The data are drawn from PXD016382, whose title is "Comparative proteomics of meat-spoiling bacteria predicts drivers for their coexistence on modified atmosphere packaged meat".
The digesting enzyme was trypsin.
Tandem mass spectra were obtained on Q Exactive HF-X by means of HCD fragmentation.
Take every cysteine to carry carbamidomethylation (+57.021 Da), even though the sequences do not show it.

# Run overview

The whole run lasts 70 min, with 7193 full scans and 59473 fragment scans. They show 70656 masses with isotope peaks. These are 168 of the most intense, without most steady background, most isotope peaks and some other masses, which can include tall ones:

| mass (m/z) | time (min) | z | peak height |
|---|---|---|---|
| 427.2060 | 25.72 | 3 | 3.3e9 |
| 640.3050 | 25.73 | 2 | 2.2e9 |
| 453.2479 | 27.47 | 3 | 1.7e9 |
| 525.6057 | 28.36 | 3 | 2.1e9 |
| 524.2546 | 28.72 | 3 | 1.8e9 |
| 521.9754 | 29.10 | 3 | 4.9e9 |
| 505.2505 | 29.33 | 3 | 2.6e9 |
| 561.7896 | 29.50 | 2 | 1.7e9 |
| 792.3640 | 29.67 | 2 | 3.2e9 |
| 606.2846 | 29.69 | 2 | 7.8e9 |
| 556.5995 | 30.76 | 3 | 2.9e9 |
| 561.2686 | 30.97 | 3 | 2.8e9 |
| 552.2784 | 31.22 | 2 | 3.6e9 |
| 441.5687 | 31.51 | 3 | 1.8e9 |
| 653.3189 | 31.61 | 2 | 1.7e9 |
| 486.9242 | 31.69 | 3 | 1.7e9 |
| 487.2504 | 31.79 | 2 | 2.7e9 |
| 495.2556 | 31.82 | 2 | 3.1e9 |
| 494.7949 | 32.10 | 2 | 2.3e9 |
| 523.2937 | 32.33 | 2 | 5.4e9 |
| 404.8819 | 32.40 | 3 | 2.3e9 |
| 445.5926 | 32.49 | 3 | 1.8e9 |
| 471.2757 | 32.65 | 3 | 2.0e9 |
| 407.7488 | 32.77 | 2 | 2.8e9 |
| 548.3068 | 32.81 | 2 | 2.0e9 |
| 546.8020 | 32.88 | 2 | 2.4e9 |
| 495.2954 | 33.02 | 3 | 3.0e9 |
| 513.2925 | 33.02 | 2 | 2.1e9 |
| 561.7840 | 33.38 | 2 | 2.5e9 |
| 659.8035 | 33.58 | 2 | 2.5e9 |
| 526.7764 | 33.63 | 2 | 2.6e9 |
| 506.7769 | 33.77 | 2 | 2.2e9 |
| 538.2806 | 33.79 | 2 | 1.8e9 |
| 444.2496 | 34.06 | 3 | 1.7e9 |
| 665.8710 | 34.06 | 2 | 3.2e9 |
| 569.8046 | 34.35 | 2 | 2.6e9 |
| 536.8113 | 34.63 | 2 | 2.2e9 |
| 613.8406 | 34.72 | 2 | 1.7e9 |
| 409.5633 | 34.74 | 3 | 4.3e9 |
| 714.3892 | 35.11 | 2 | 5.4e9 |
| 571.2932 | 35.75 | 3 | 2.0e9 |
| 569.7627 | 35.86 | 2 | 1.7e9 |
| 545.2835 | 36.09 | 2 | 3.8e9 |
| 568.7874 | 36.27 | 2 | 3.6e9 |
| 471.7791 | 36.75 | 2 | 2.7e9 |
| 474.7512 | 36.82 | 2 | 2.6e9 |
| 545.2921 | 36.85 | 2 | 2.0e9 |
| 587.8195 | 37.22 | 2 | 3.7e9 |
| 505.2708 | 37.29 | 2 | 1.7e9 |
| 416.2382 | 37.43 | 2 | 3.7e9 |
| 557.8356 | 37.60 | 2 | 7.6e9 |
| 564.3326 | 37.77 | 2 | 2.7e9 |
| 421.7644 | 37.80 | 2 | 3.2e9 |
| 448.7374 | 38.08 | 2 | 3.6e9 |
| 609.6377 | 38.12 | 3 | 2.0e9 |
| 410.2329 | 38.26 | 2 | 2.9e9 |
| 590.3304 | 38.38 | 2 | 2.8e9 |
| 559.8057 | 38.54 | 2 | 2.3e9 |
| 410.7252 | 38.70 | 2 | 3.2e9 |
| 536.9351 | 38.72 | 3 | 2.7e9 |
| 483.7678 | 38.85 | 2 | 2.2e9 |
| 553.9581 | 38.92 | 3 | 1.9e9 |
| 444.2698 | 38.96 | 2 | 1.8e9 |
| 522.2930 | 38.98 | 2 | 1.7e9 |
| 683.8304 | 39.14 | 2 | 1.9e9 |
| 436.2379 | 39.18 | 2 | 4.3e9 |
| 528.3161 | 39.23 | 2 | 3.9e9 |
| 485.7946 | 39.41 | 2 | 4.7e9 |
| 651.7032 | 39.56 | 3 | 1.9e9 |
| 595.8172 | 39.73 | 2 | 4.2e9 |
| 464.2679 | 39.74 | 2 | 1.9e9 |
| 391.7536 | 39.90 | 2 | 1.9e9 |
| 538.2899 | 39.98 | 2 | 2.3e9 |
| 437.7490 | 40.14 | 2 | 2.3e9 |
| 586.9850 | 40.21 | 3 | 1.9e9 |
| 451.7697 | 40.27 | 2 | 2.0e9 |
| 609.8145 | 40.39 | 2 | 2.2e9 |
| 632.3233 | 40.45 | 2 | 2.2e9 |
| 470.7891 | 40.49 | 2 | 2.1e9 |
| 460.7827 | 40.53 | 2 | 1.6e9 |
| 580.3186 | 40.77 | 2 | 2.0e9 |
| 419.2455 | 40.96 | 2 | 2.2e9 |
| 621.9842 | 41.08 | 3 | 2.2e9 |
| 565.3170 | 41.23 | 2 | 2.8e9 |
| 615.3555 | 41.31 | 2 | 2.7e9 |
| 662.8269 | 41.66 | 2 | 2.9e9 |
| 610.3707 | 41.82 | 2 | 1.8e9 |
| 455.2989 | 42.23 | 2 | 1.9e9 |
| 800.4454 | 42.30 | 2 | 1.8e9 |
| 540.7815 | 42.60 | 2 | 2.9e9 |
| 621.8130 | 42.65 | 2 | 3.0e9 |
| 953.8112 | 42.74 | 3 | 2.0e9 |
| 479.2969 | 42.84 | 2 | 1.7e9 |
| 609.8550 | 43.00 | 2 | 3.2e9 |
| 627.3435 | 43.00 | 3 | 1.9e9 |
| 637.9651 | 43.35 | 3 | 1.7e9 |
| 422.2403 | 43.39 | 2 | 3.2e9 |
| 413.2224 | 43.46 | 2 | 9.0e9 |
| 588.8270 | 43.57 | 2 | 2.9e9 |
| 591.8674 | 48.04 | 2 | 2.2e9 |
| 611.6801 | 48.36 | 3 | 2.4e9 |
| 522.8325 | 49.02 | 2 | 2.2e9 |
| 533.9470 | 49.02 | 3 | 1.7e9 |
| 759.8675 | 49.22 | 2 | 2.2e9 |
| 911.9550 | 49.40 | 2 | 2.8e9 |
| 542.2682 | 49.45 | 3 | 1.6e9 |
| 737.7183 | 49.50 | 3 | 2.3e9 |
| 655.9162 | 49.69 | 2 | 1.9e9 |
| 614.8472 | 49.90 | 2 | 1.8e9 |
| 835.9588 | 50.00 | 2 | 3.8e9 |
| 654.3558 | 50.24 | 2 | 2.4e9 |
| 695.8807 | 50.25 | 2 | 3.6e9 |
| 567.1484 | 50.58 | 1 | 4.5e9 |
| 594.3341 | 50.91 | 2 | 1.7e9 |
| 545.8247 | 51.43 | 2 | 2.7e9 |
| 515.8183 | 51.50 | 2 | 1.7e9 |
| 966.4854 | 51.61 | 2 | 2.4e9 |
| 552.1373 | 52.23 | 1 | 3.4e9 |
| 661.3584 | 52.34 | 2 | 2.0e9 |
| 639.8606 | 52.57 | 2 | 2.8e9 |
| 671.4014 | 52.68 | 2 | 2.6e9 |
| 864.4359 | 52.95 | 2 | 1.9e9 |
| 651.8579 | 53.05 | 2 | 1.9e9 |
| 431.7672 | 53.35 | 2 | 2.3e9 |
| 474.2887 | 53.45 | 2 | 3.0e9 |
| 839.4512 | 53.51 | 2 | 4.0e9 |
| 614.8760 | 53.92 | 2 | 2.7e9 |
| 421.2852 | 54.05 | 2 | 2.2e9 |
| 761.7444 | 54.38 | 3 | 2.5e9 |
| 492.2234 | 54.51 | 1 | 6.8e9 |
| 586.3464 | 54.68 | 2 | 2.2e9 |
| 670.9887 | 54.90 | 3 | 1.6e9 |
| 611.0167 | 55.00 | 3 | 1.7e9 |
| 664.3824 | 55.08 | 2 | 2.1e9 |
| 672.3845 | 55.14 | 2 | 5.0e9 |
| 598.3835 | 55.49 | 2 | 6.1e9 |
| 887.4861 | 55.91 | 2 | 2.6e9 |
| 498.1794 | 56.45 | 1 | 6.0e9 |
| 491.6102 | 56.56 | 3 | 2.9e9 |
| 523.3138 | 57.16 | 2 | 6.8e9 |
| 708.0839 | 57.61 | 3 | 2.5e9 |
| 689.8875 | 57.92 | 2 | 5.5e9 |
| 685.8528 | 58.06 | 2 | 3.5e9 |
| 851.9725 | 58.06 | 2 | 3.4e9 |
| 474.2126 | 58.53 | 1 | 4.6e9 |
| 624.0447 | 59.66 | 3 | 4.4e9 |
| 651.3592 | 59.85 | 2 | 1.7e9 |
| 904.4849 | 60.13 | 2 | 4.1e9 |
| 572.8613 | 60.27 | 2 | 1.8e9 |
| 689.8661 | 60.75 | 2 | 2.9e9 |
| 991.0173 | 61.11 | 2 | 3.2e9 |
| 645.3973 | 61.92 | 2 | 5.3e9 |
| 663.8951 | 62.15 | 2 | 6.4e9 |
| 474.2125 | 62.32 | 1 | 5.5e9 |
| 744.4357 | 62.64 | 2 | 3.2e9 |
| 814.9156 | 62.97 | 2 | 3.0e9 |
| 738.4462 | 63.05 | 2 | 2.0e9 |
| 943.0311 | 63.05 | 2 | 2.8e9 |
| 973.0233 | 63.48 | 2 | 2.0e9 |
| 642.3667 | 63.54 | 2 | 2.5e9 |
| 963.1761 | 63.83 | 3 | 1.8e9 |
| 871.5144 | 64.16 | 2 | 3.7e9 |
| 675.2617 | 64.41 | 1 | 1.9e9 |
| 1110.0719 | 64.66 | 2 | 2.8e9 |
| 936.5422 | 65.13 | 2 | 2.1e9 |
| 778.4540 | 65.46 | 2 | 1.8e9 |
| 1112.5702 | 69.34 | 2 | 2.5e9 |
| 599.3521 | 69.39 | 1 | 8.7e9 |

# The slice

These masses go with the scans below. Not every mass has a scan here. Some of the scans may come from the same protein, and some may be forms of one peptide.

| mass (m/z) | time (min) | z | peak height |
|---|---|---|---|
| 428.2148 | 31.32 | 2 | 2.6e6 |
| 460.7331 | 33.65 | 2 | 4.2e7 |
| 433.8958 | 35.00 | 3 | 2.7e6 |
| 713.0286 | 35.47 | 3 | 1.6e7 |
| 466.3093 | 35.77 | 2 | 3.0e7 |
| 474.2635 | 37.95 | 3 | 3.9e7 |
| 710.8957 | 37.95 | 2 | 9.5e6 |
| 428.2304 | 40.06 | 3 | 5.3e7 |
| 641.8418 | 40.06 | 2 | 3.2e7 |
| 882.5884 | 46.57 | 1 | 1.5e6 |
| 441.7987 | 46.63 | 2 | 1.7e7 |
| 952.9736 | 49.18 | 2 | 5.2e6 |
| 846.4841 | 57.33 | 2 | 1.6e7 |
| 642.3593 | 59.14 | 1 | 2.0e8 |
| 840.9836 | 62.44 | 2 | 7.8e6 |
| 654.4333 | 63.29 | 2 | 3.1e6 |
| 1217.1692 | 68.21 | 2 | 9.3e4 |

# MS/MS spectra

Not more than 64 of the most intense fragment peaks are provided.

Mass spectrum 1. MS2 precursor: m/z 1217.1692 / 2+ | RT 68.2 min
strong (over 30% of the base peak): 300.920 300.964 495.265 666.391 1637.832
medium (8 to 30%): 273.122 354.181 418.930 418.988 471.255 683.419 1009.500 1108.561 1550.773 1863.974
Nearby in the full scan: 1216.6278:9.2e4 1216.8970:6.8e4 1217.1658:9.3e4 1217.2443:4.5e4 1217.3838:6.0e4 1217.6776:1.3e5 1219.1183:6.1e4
What each peak is: b3 (273.12), b4-18 (354.18), b5 (471.26), y4 (495.27), b7-17 (666.39), b7 (683.42), y9 (1009.50), y10 (1108.56), y14 (1550.77), y15 (1637.83), y17 (1863.97)
Best hit: GNTVVVLISNVTQVTNEAVNYAK
Estimated probability: 0.90
Other contenders: n/a

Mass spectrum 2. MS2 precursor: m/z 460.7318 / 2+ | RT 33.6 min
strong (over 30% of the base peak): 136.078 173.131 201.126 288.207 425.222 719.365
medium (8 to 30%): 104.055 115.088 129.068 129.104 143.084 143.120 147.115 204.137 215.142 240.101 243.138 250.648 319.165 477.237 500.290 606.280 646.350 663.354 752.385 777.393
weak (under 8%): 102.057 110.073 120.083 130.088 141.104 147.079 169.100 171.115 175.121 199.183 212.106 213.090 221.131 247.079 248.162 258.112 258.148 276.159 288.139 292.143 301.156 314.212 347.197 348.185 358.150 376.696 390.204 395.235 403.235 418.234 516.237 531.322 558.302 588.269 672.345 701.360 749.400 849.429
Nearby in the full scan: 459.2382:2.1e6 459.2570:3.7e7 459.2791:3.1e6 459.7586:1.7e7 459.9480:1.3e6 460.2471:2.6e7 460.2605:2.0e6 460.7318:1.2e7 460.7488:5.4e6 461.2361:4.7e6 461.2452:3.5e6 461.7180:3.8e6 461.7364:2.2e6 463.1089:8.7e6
What each peak is: a1 (102.06), immonium Y (136.08), y1 (175.12), b2-18 (240.10), y4^2+ (250.65), b2 (258.11), y2 (288.21), y3 (403.24), y4 (500.29), y5 (663.35)
Best hit: EQYPDIR
Estimated probability: 0.85
Other contenders: n/a

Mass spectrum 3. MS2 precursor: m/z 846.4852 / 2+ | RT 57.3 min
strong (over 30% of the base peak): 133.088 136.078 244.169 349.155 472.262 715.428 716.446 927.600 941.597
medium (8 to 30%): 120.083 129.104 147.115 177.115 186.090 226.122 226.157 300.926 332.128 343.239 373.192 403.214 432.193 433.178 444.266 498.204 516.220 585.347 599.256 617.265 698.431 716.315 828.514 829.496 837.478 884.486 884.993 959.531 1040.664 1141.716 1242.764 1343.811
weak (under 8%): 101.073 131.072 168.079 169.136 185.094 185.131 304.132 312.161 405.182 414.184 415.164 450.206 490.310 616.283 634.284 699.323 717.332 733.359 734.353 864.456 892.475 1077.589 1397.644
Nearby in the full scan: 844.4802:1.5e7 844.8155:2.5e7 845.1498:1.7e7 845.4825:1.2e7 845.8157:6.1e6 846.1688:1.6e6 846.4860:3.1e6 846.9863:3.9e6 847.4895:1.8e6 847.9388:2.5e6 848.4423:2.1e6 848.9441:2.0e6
What each peak is: a1 (101.07), immonium F (120.08), y1-18 (129.10), immonium Y (136.08), y1 (147.12), b2-18 (168.08), b2 (186.09), int(PQ) (226.12), y2-18 (226.16), y2 (244.17), b3-17 (332.13), y3 (343.24), b3 (349.16), int(PQF) (373.19), b4-18 (432.19), b4-17 (433.18), b4 (450.21), int(PQFV) (472.26), y4 (490.31), y6 (715.43), b7-18 (733.36), b7-17 (734.35), y7 (828.51), precursor-18^2+ (837.48), b8 (864.46), y8 (941.60), b9-18 (959.53), y9 (1040.66), y10 (1141.72), y11 (1242.76), y12 (1343.81)
Best hit: QGYTTTVLIPQFVPK
Estimated probability: 0.99
Other contenders: n/a

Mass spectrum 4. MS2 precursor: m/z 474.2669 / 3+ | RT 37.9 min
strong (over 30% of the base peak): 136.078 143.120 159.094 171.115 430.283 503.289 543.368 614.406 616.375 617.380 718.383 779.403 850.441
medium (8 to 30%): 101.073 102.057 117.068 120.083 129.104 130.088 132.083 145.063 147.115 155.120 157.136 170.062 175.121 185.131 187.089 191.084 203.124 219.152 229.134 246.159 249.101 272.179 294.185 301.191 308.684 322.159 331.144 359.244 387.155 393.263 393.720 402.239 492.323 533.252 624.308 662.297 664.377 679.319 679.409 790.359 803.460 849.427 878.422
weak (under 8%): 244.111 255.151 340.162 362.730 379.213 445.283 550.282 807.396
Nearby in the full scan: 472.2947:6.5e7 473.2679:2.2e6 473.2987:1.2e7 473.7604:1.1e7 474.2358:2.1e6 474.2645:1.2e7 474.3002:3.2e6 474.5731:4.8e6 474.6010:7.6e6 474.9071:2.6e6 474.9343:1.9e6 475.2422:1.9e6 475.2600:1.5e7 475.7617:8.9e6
What each peak is: a1 (101.07), immonium E (102.06), y1 (175.12), y2-17 (229.13), y2 (246.16), b2-17 (249.10), b6^2+ (340.16), y3 (359.24), b3 (379.21), y4 (430.28), b5-17 (533.25), y5 (543.37), b5 (550.28), y6 (614.41), b6-17 (662.30), b6 (679.32), b7-17 (790.36), b8 (878.42)
Best hit: QHLNGEQALALAR
Estimated probability: 0.99
Other contenders: n/a
Likely co-fragmented peptide: SGWITTGPK/2 at m/z 473.76, with b2 (145.06), y1 (147.12), y3 (301.19), b3 (331.14), y4 (402.24), y5 (503.29), y6 (616.38)

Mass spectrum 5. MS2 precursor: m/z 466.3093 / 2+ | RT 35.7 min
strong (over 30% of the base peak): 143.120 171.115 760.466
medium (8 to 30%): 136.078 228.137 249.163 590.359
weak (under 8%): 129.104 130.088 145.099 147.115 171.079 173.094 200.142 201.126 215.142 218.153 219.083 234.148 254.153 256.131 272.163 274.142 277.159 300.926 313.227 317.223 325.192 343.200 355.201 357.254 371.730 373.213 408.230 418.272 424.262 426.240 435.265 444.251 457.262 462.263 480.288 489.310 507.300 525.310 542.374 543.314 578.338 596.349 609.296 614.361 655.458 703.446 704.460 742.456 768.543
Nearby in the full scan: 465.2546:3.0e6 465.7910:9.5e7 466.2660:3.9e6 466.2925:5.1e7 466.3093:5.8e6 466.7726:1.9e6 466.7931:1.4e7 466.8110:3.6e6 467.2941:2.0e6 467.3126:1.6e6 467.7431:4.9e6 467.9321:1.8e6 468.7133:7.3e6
What each peak is: y1-18 (129.10), y1-17 (130.09), immonium Y (136.08), y1 (147.12), a2 (249.16), b2 (277.16), y3 (357.25), y5 (542.37), y6 (655.46), y7 (768.54)
Best hit: YLIGKPLK
Estimated probability: 0.90
Other contenders: n/a

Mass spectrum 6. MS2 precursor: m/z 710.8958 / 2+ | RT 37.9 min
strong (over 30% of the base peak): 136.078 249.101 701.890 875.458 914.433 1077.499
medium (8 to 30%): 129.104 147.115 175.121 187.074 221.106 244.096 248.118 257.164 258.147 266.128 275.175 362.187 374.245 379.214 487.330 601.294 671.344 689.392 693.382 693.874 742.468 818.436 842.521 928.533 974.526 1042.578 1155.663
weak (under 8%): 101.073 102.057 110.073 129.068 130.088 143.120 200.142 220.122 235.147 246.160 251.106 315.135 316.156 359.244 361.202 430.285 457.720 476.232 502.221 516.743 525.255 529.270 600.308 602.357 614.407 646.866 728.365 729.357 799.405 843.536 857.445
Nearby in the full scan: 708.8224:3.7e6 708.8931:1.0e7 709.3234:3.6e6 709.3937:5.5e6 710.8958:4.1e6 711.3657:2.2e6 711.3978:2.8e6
Same neutral mass as scan 4, in a different charge state and at about the same time. The peaks in common include scan 4's b3, y1, y2, y3, y4 and y6.
What each peak is: a1 (101.07), immonium E (102.06), immonium H (110.07), y1 (175.12), y2 (246.16), b2-18 (248.12), b2-17 (249.10), b2 (266.13), int(GEQ) (315.14), y3 (359.24), b3-18 (361.20), b3-17 (362.19), b3 (379.21), y4 (430.29), b4-17 (476.23), y6 (614.41), y12^2+ (646.87), precursor-18^2+ (701.89), y7 (742.47), y9 (928.53), y10 (1042.58), y11 (1155.66)
Best hit: QHLNGEQALALAR
Estimated probability: 0.99
Other contenders: n/a

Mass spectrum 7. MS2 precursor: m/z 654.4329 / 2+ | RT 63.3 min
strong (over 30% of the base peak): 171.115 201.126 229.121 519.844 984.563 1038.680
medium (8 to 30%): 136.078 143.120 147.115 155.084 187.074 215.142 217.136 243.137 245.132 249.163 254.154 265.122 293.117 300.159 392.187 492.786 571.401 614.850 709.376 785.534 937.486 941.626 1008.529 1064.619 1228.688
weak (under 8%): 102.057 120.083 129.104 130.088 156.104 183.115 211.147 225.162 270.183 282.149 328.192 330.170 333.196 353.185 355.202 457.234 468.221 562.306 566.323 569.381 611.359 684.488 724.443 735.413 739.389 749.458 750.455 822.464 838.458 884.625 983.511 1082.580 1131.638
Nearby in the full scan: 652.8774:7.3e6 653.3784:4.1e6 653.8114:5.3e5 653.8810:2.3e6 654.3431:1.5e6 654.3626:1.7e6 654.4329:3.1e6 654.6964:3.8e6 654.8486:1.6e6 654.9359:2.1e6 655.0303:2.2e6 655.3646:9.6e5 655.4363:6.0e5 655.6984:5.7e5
What each peak is: a2 (143.12), b2 (171.12), int(VPG) (254.15), b3 (270.18), int(PGVT) (355.20), y10^2+ (519.84), y11^2+ (569.38), y5 (571.40), y6 (684.49), y7 (785.53), y9 (941.63), y10 (1038.68)
Best hit: AVVPGVTLGLLLR
Estimated probability: 0.99
Other contenders: n/a

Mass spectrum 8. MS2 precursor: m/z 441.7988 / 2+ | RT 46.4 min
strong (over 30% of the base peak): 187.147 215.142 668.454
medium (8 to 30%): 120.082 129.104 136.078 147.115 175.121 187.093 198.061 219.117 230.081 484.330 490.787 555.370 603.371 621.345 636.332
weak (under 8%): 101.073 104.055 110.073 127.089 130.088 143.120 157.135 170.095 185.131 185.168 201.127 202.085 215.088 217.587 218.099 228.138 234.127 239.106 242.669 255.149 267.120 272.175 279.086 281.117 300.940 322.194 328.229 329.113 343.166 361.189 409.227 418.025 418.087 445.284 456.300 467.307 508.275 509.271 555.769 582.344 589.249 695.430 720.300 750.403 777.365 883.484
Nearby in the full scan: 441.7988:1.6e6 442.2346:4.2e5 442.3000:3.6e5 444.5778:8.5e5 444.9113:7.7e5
What each peak is: int(IA-28) (157.14), y1 (175.12), int(IA) (185.13), a2 (187.15), b2 (215.14), y4^2+ (242.67), b3 (328.23), y4-17 (467.31), y4 (484.33), y5 (555.37), y6 (668.45)
Best hit: TIIAPVLR
Estimated probability: 0.95
Other contenders: n/a

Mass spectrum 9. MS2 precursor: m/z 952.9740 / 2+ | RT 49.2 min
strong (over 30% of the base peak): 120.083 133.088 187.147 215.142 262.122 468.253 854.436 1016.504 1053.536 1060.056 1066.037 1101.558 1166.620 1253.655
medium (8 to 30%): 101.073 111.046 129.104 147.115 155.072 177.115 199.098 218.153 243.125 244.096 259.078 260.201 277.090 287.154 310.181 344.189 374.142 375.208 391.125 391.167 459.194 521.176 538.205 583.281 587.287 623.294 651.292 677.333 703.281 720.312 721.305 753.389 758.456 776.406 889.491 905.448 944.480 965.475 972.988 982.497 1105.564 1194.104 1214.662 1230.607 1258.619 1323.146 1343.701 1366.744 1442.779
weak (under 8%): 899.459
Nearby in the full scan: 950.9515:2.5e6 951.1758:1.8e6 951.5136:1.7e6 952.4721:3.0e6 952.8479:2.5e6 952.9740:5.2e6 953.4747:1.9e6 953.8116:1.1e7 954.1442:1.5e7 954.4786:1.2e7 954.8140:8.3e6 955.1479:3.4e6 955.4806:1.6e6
What each peak is: immonium Q (101.07), immonium F (120.08), y1-18 (129.10), y1 (147.12), b2 (262.12), y2 (310.18), b3-17 (374.14), b3 (391.17), y4 (468.25), b4-17 (521.18), b4 (538.21), y5 (583.28), b5-64 (587.29), a5 (623.29), b5 (651.29), b6-18 (720.31), y7 (753.39), y8 (854.44), y9-17 (965.48), y9 (982.50), y10 (1053.54), y11 (1166.62), y12 (1253.66), y13 (1366.74)
Best hit: FNEM(+15.99)LSIAQTGIDGTYK at M+1
Estimated probability: 0.99
Other contenders: n/a

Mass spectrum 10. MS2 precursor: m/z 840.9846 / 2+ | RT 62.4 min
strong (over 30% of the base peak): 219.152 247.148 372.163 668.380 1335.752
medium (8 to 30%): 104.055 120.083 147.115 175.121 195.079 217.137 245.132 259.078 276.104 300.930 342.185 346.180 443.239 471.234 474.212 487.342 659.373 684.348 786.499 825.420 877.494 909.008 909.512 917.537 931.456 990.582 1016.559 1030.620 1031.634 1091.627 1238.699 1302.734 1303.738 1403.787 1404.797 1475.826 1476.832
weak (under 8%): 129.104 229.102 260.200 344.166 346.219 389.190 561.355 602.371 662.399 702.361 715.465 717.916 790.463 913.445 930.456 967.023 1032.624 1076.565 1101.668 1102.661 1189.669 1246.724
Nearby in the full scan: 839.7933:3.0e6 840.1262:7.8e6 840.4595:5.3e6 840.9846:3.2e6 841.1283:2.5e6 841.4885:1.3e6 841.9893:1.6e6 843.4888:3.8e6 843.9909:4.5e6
What each peak is: immonium M (104.06), immonium F (120.08), y1-18 (129.10), y1 (147.12), int(PF-28) (217.14), a2 (219.15), int(PF) (245.13), b2 (247.15), y2 (260.20), int(PFT) (346.18), b3 (346.22), y5 (561.36), y12-18^2+ (659.37), y6 (662.40), y12^2+ (668.38), y13^2+ (717.92), y7 (790.46), y8 (877.49), y9 (990.58), y10 (1091.63), y11 (1238.70), y12 (1335.75)
Best hit: VFVPFTLSQTGMIIK
Estimated probability: 0.99
Other contenders: n/a

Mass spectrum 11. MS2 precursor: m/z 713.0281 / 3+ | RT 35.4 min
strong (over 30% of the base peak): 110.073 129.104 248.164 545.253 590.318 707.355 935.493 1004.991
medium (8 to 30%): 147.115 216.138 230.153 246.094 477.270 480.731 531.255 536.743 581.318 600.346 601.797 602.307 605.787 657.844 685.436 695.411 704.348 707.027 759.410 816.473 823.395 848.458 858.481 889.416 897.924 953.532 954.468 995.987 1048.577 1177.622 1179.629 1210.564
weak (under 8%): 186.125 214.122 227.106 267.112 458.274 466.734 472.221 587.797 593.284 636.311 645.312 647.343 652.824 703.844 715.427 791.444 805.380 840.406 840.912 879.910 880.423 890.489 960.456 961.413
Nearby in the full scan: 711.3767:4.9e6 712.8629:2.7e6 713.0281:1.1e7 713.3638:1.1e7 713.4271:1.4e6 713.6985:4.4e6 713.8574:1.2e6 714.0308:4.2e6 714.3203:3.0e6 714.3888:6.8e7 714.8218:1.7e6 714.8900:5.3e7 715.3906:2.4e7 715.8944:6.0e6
What each peak is: immonium H (110.07), y1-18 (129.10), y1 (147.12), b2 (230.15), y2 (248.16), int(HE) (267.11), b8-17^2+ (472.22), b8^2+ (480.73), b9-17^2+ (536.74), b9^2+ (545.25), b10-17^2+ (593.28), b10^2+ (601.80), b11-18^2+ (636.31), b11^2+ (645.31), y12^2+ (657.84), precursor-18^3+ (707.03), precursor-17^3+ (707.36), y7 (791.44), b7-18 (805.38), b7 (823.40), y15^2+ (840.41), y15^2+ isotope (840.91), y8 (848.46), b16-18^2+ (879.91), y16-17^2+ (889.42), y16^2+ (897.92), y9 (935.49), y17^2+ (954.47), b8 (960.46), b18^2+ (995.99), y18^2+ (1004.99), y10 (1048.58), y11 (1177.62)
Best hit: KTIDDSYHELSGTNNTITK
Estimated probability: 0.99
Other contenders: n/a

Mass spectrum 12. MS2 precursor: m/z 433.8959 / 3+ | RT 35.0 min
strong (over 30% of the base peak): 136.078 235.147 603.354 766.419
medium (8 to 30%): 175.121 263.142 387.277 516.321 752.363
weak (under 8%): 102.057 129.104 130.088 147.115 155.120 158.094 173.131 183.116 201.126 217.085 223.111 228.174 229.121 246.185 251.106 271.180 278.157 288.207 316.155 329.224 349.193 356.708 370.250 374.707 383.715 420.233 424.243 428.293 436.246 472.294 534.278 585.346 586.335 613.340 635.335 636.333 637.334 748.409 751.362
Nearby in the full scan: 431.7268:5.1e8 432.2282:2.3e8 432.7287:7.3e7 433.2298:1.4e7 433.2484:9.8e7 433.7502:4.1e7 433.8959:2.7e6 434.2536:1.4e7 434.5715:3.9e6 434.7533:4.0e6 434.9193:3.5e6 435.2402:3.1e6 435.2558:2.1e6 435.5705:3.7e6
What each peak is: -
Best hit: unknown

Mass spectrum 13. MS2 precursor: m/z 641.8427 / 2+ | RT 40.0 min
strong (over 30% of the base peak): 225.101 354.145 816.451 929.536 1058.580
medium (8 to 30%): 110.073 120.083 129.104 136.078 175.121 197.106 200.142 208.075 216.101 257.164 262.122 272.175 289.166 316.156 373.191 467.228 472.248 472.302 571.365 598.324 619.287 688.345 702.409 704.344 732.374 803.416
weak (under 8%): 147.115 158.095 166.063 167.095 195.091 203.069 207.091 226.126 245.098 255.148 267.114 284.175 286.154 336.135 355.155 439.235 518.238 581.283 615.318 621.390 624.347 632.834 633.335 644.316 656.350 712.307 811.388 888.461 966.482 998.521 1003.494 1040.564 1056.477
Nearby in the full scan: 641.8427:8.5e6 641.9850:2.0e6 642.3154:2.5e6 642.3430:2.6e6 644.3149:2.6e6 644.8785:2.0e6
What each peak is: immonium H (110.07), y1-17 (158.10), y1 (175.12), a2 (197.11), b2-18 (207.09), b2 (225.10), y2-17 (255.15), int(HE) (267.11), y2 (272.18), b3-18 (336.14), b3 (354.15), a4 (439.24), b4 (467.23), y5 (571.37), y10^2+ (598.32), precursor-18^2+ (632.83), precursor-18^2+ isotope (633.34), y6 (702.41), b7 (811.39), y7 (816.45), y8 (929.54), y9-18 (1040.56), y9 (1058.58)
Best hit: SHEINMVSIPR
Estimated probability: 0.99
Other contenders: n/a
Likely co-fragmented peptide: ADFNVPM(+15.99)KDGVITNDNR/3 at m/z 641.31, with y2 (289.17), y4 (518.24), y5 (619.29), b6 (644.32), y6 (732.37), y8 (888.46), y9 (1003.49)

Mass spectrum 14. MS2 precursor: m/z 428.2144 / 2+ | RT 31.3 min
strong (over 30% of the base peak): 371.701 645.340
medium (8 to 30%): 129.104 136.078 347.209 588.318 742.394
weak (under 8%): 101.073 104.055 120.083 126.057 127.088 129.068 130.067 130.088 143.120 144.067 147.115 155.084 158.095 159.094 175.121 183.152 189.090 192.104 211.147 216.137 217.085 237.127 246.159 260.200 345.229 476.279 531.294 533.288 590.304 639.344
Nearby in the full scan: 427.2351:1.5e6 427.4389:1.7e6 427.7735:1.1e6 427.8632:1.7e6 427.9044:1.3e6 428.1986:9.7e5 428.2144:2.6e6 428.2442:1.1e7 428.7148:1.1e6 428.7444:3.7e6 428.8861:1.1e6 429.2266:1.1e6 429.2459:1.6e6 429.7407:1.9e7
What each peak is: y1-18 (129.10), y1-17 (130.09), immonium Y (136.08), y1 (147.12), a2 (189.09), b2 (217.09), y2 (260.20), y4 (476.28), y5 (639.34)
Best hit: DTYTDIK
Estimated probability: 0.90
Other contenders: n/a
Likely co-fragmented peptide: LPGGGEGIR/2 at m/z 428.24, with y1 (175.12), b2 (211.15), y3 (345.23), y5 (531.29), y6 (588.32), y7 (645.34), y8 (742.39)

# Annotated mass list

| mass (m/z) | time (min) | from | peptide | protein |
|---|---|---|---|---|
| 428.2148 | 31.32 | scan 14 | DTYTDIK | Cell envelope-related function transcriptional attenuator common domain-containing protein (A0A5F0MH90) |
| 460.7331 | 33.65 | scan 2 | EQYPDIR | APC family permease (A0A2R7ZWD4) |
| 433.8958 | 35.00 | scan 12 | unlabelled | - |
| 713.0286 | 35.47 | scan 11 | KTIDDSYHELSGTNNTITK | Cell envelope-related function transcriptional attenuator common domain-containing protein (A0A5F0MH90) |
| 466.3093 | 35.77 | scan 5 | YLIGKPLK | APC family permease (A0A2R7ZWD4) |
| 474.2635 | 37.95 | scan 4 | QHLNGEQALALAR | Cell envelope-related function transcriptional attenuator common domain-containing protein (A0A5F0MH90) |
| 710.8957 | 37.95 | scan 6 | QHLNGEQALALAR | Cell envelope-related function transcriptional attenuator common domain-containing protein (A0A5F0MH90) |
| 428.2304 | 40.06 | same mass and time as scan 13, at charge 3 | SHEINMVSIPR | Cell envelope-related function transcriptional attenuator common domain-containing protein (A0A5F0MH90) |
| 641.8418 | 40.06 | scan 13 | SHEINMVSIPR | Cell envelope-related function transcriptional attenuator common domain-containing protein (A0A5F0MH90) |
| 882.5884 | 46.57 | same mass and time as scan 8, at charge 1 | TIIAPVLR | APC family permease (A0A2R7ZWD4) |
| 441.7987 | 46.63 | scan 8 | TIIAPVLR | APC family permease (A0A2R7ZWD4) |
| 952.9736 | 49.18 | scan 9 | FNEM(+15.99)LSIAQTGIDGTYK at M+1 | Cell envelope-related function transcriptional attenuator common domain-containing protein (A0A5F0MH90) |
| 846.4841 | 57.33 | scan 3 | QGYTTTVLIPQFVPK | APC family permease (A0A2R7ZWD4) |
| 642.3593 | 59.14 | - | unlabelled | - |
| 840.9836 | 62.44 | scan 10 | VFVPFTLSQTGMIIK | APC family permease (A0A2R7ZWD4) |
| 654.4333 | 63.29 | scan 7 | AVVPGVTLGLLLR | APC family permease (A0A2R7ZWD4) |
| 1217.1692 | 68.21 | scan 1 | GNTVVVLISNVTQVTNEAVNYAK | APC family permease (A0A2R7ZWD4) |

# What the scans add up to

- Scans 1, 2, 3, 5, 7, 8 and 10: 7 peptides of APC family permease (CKN69_00030, A0A2R7ZWD4). These scans cover residues 8-15, 207-219, 380-394, 472-494, 523-529, 539-546 and 558-572 of its 608 residues.
- Scans 4, 6, 9, 11, 13 and 14: 5 peptides of Cell envelope-related function transcriptional attenuator common domain-containing protein (CKN69_00300, A0A5F0MH90). These scans cover residues 53-71, 117-134, 215-227 and 278-294 of its 370 residues.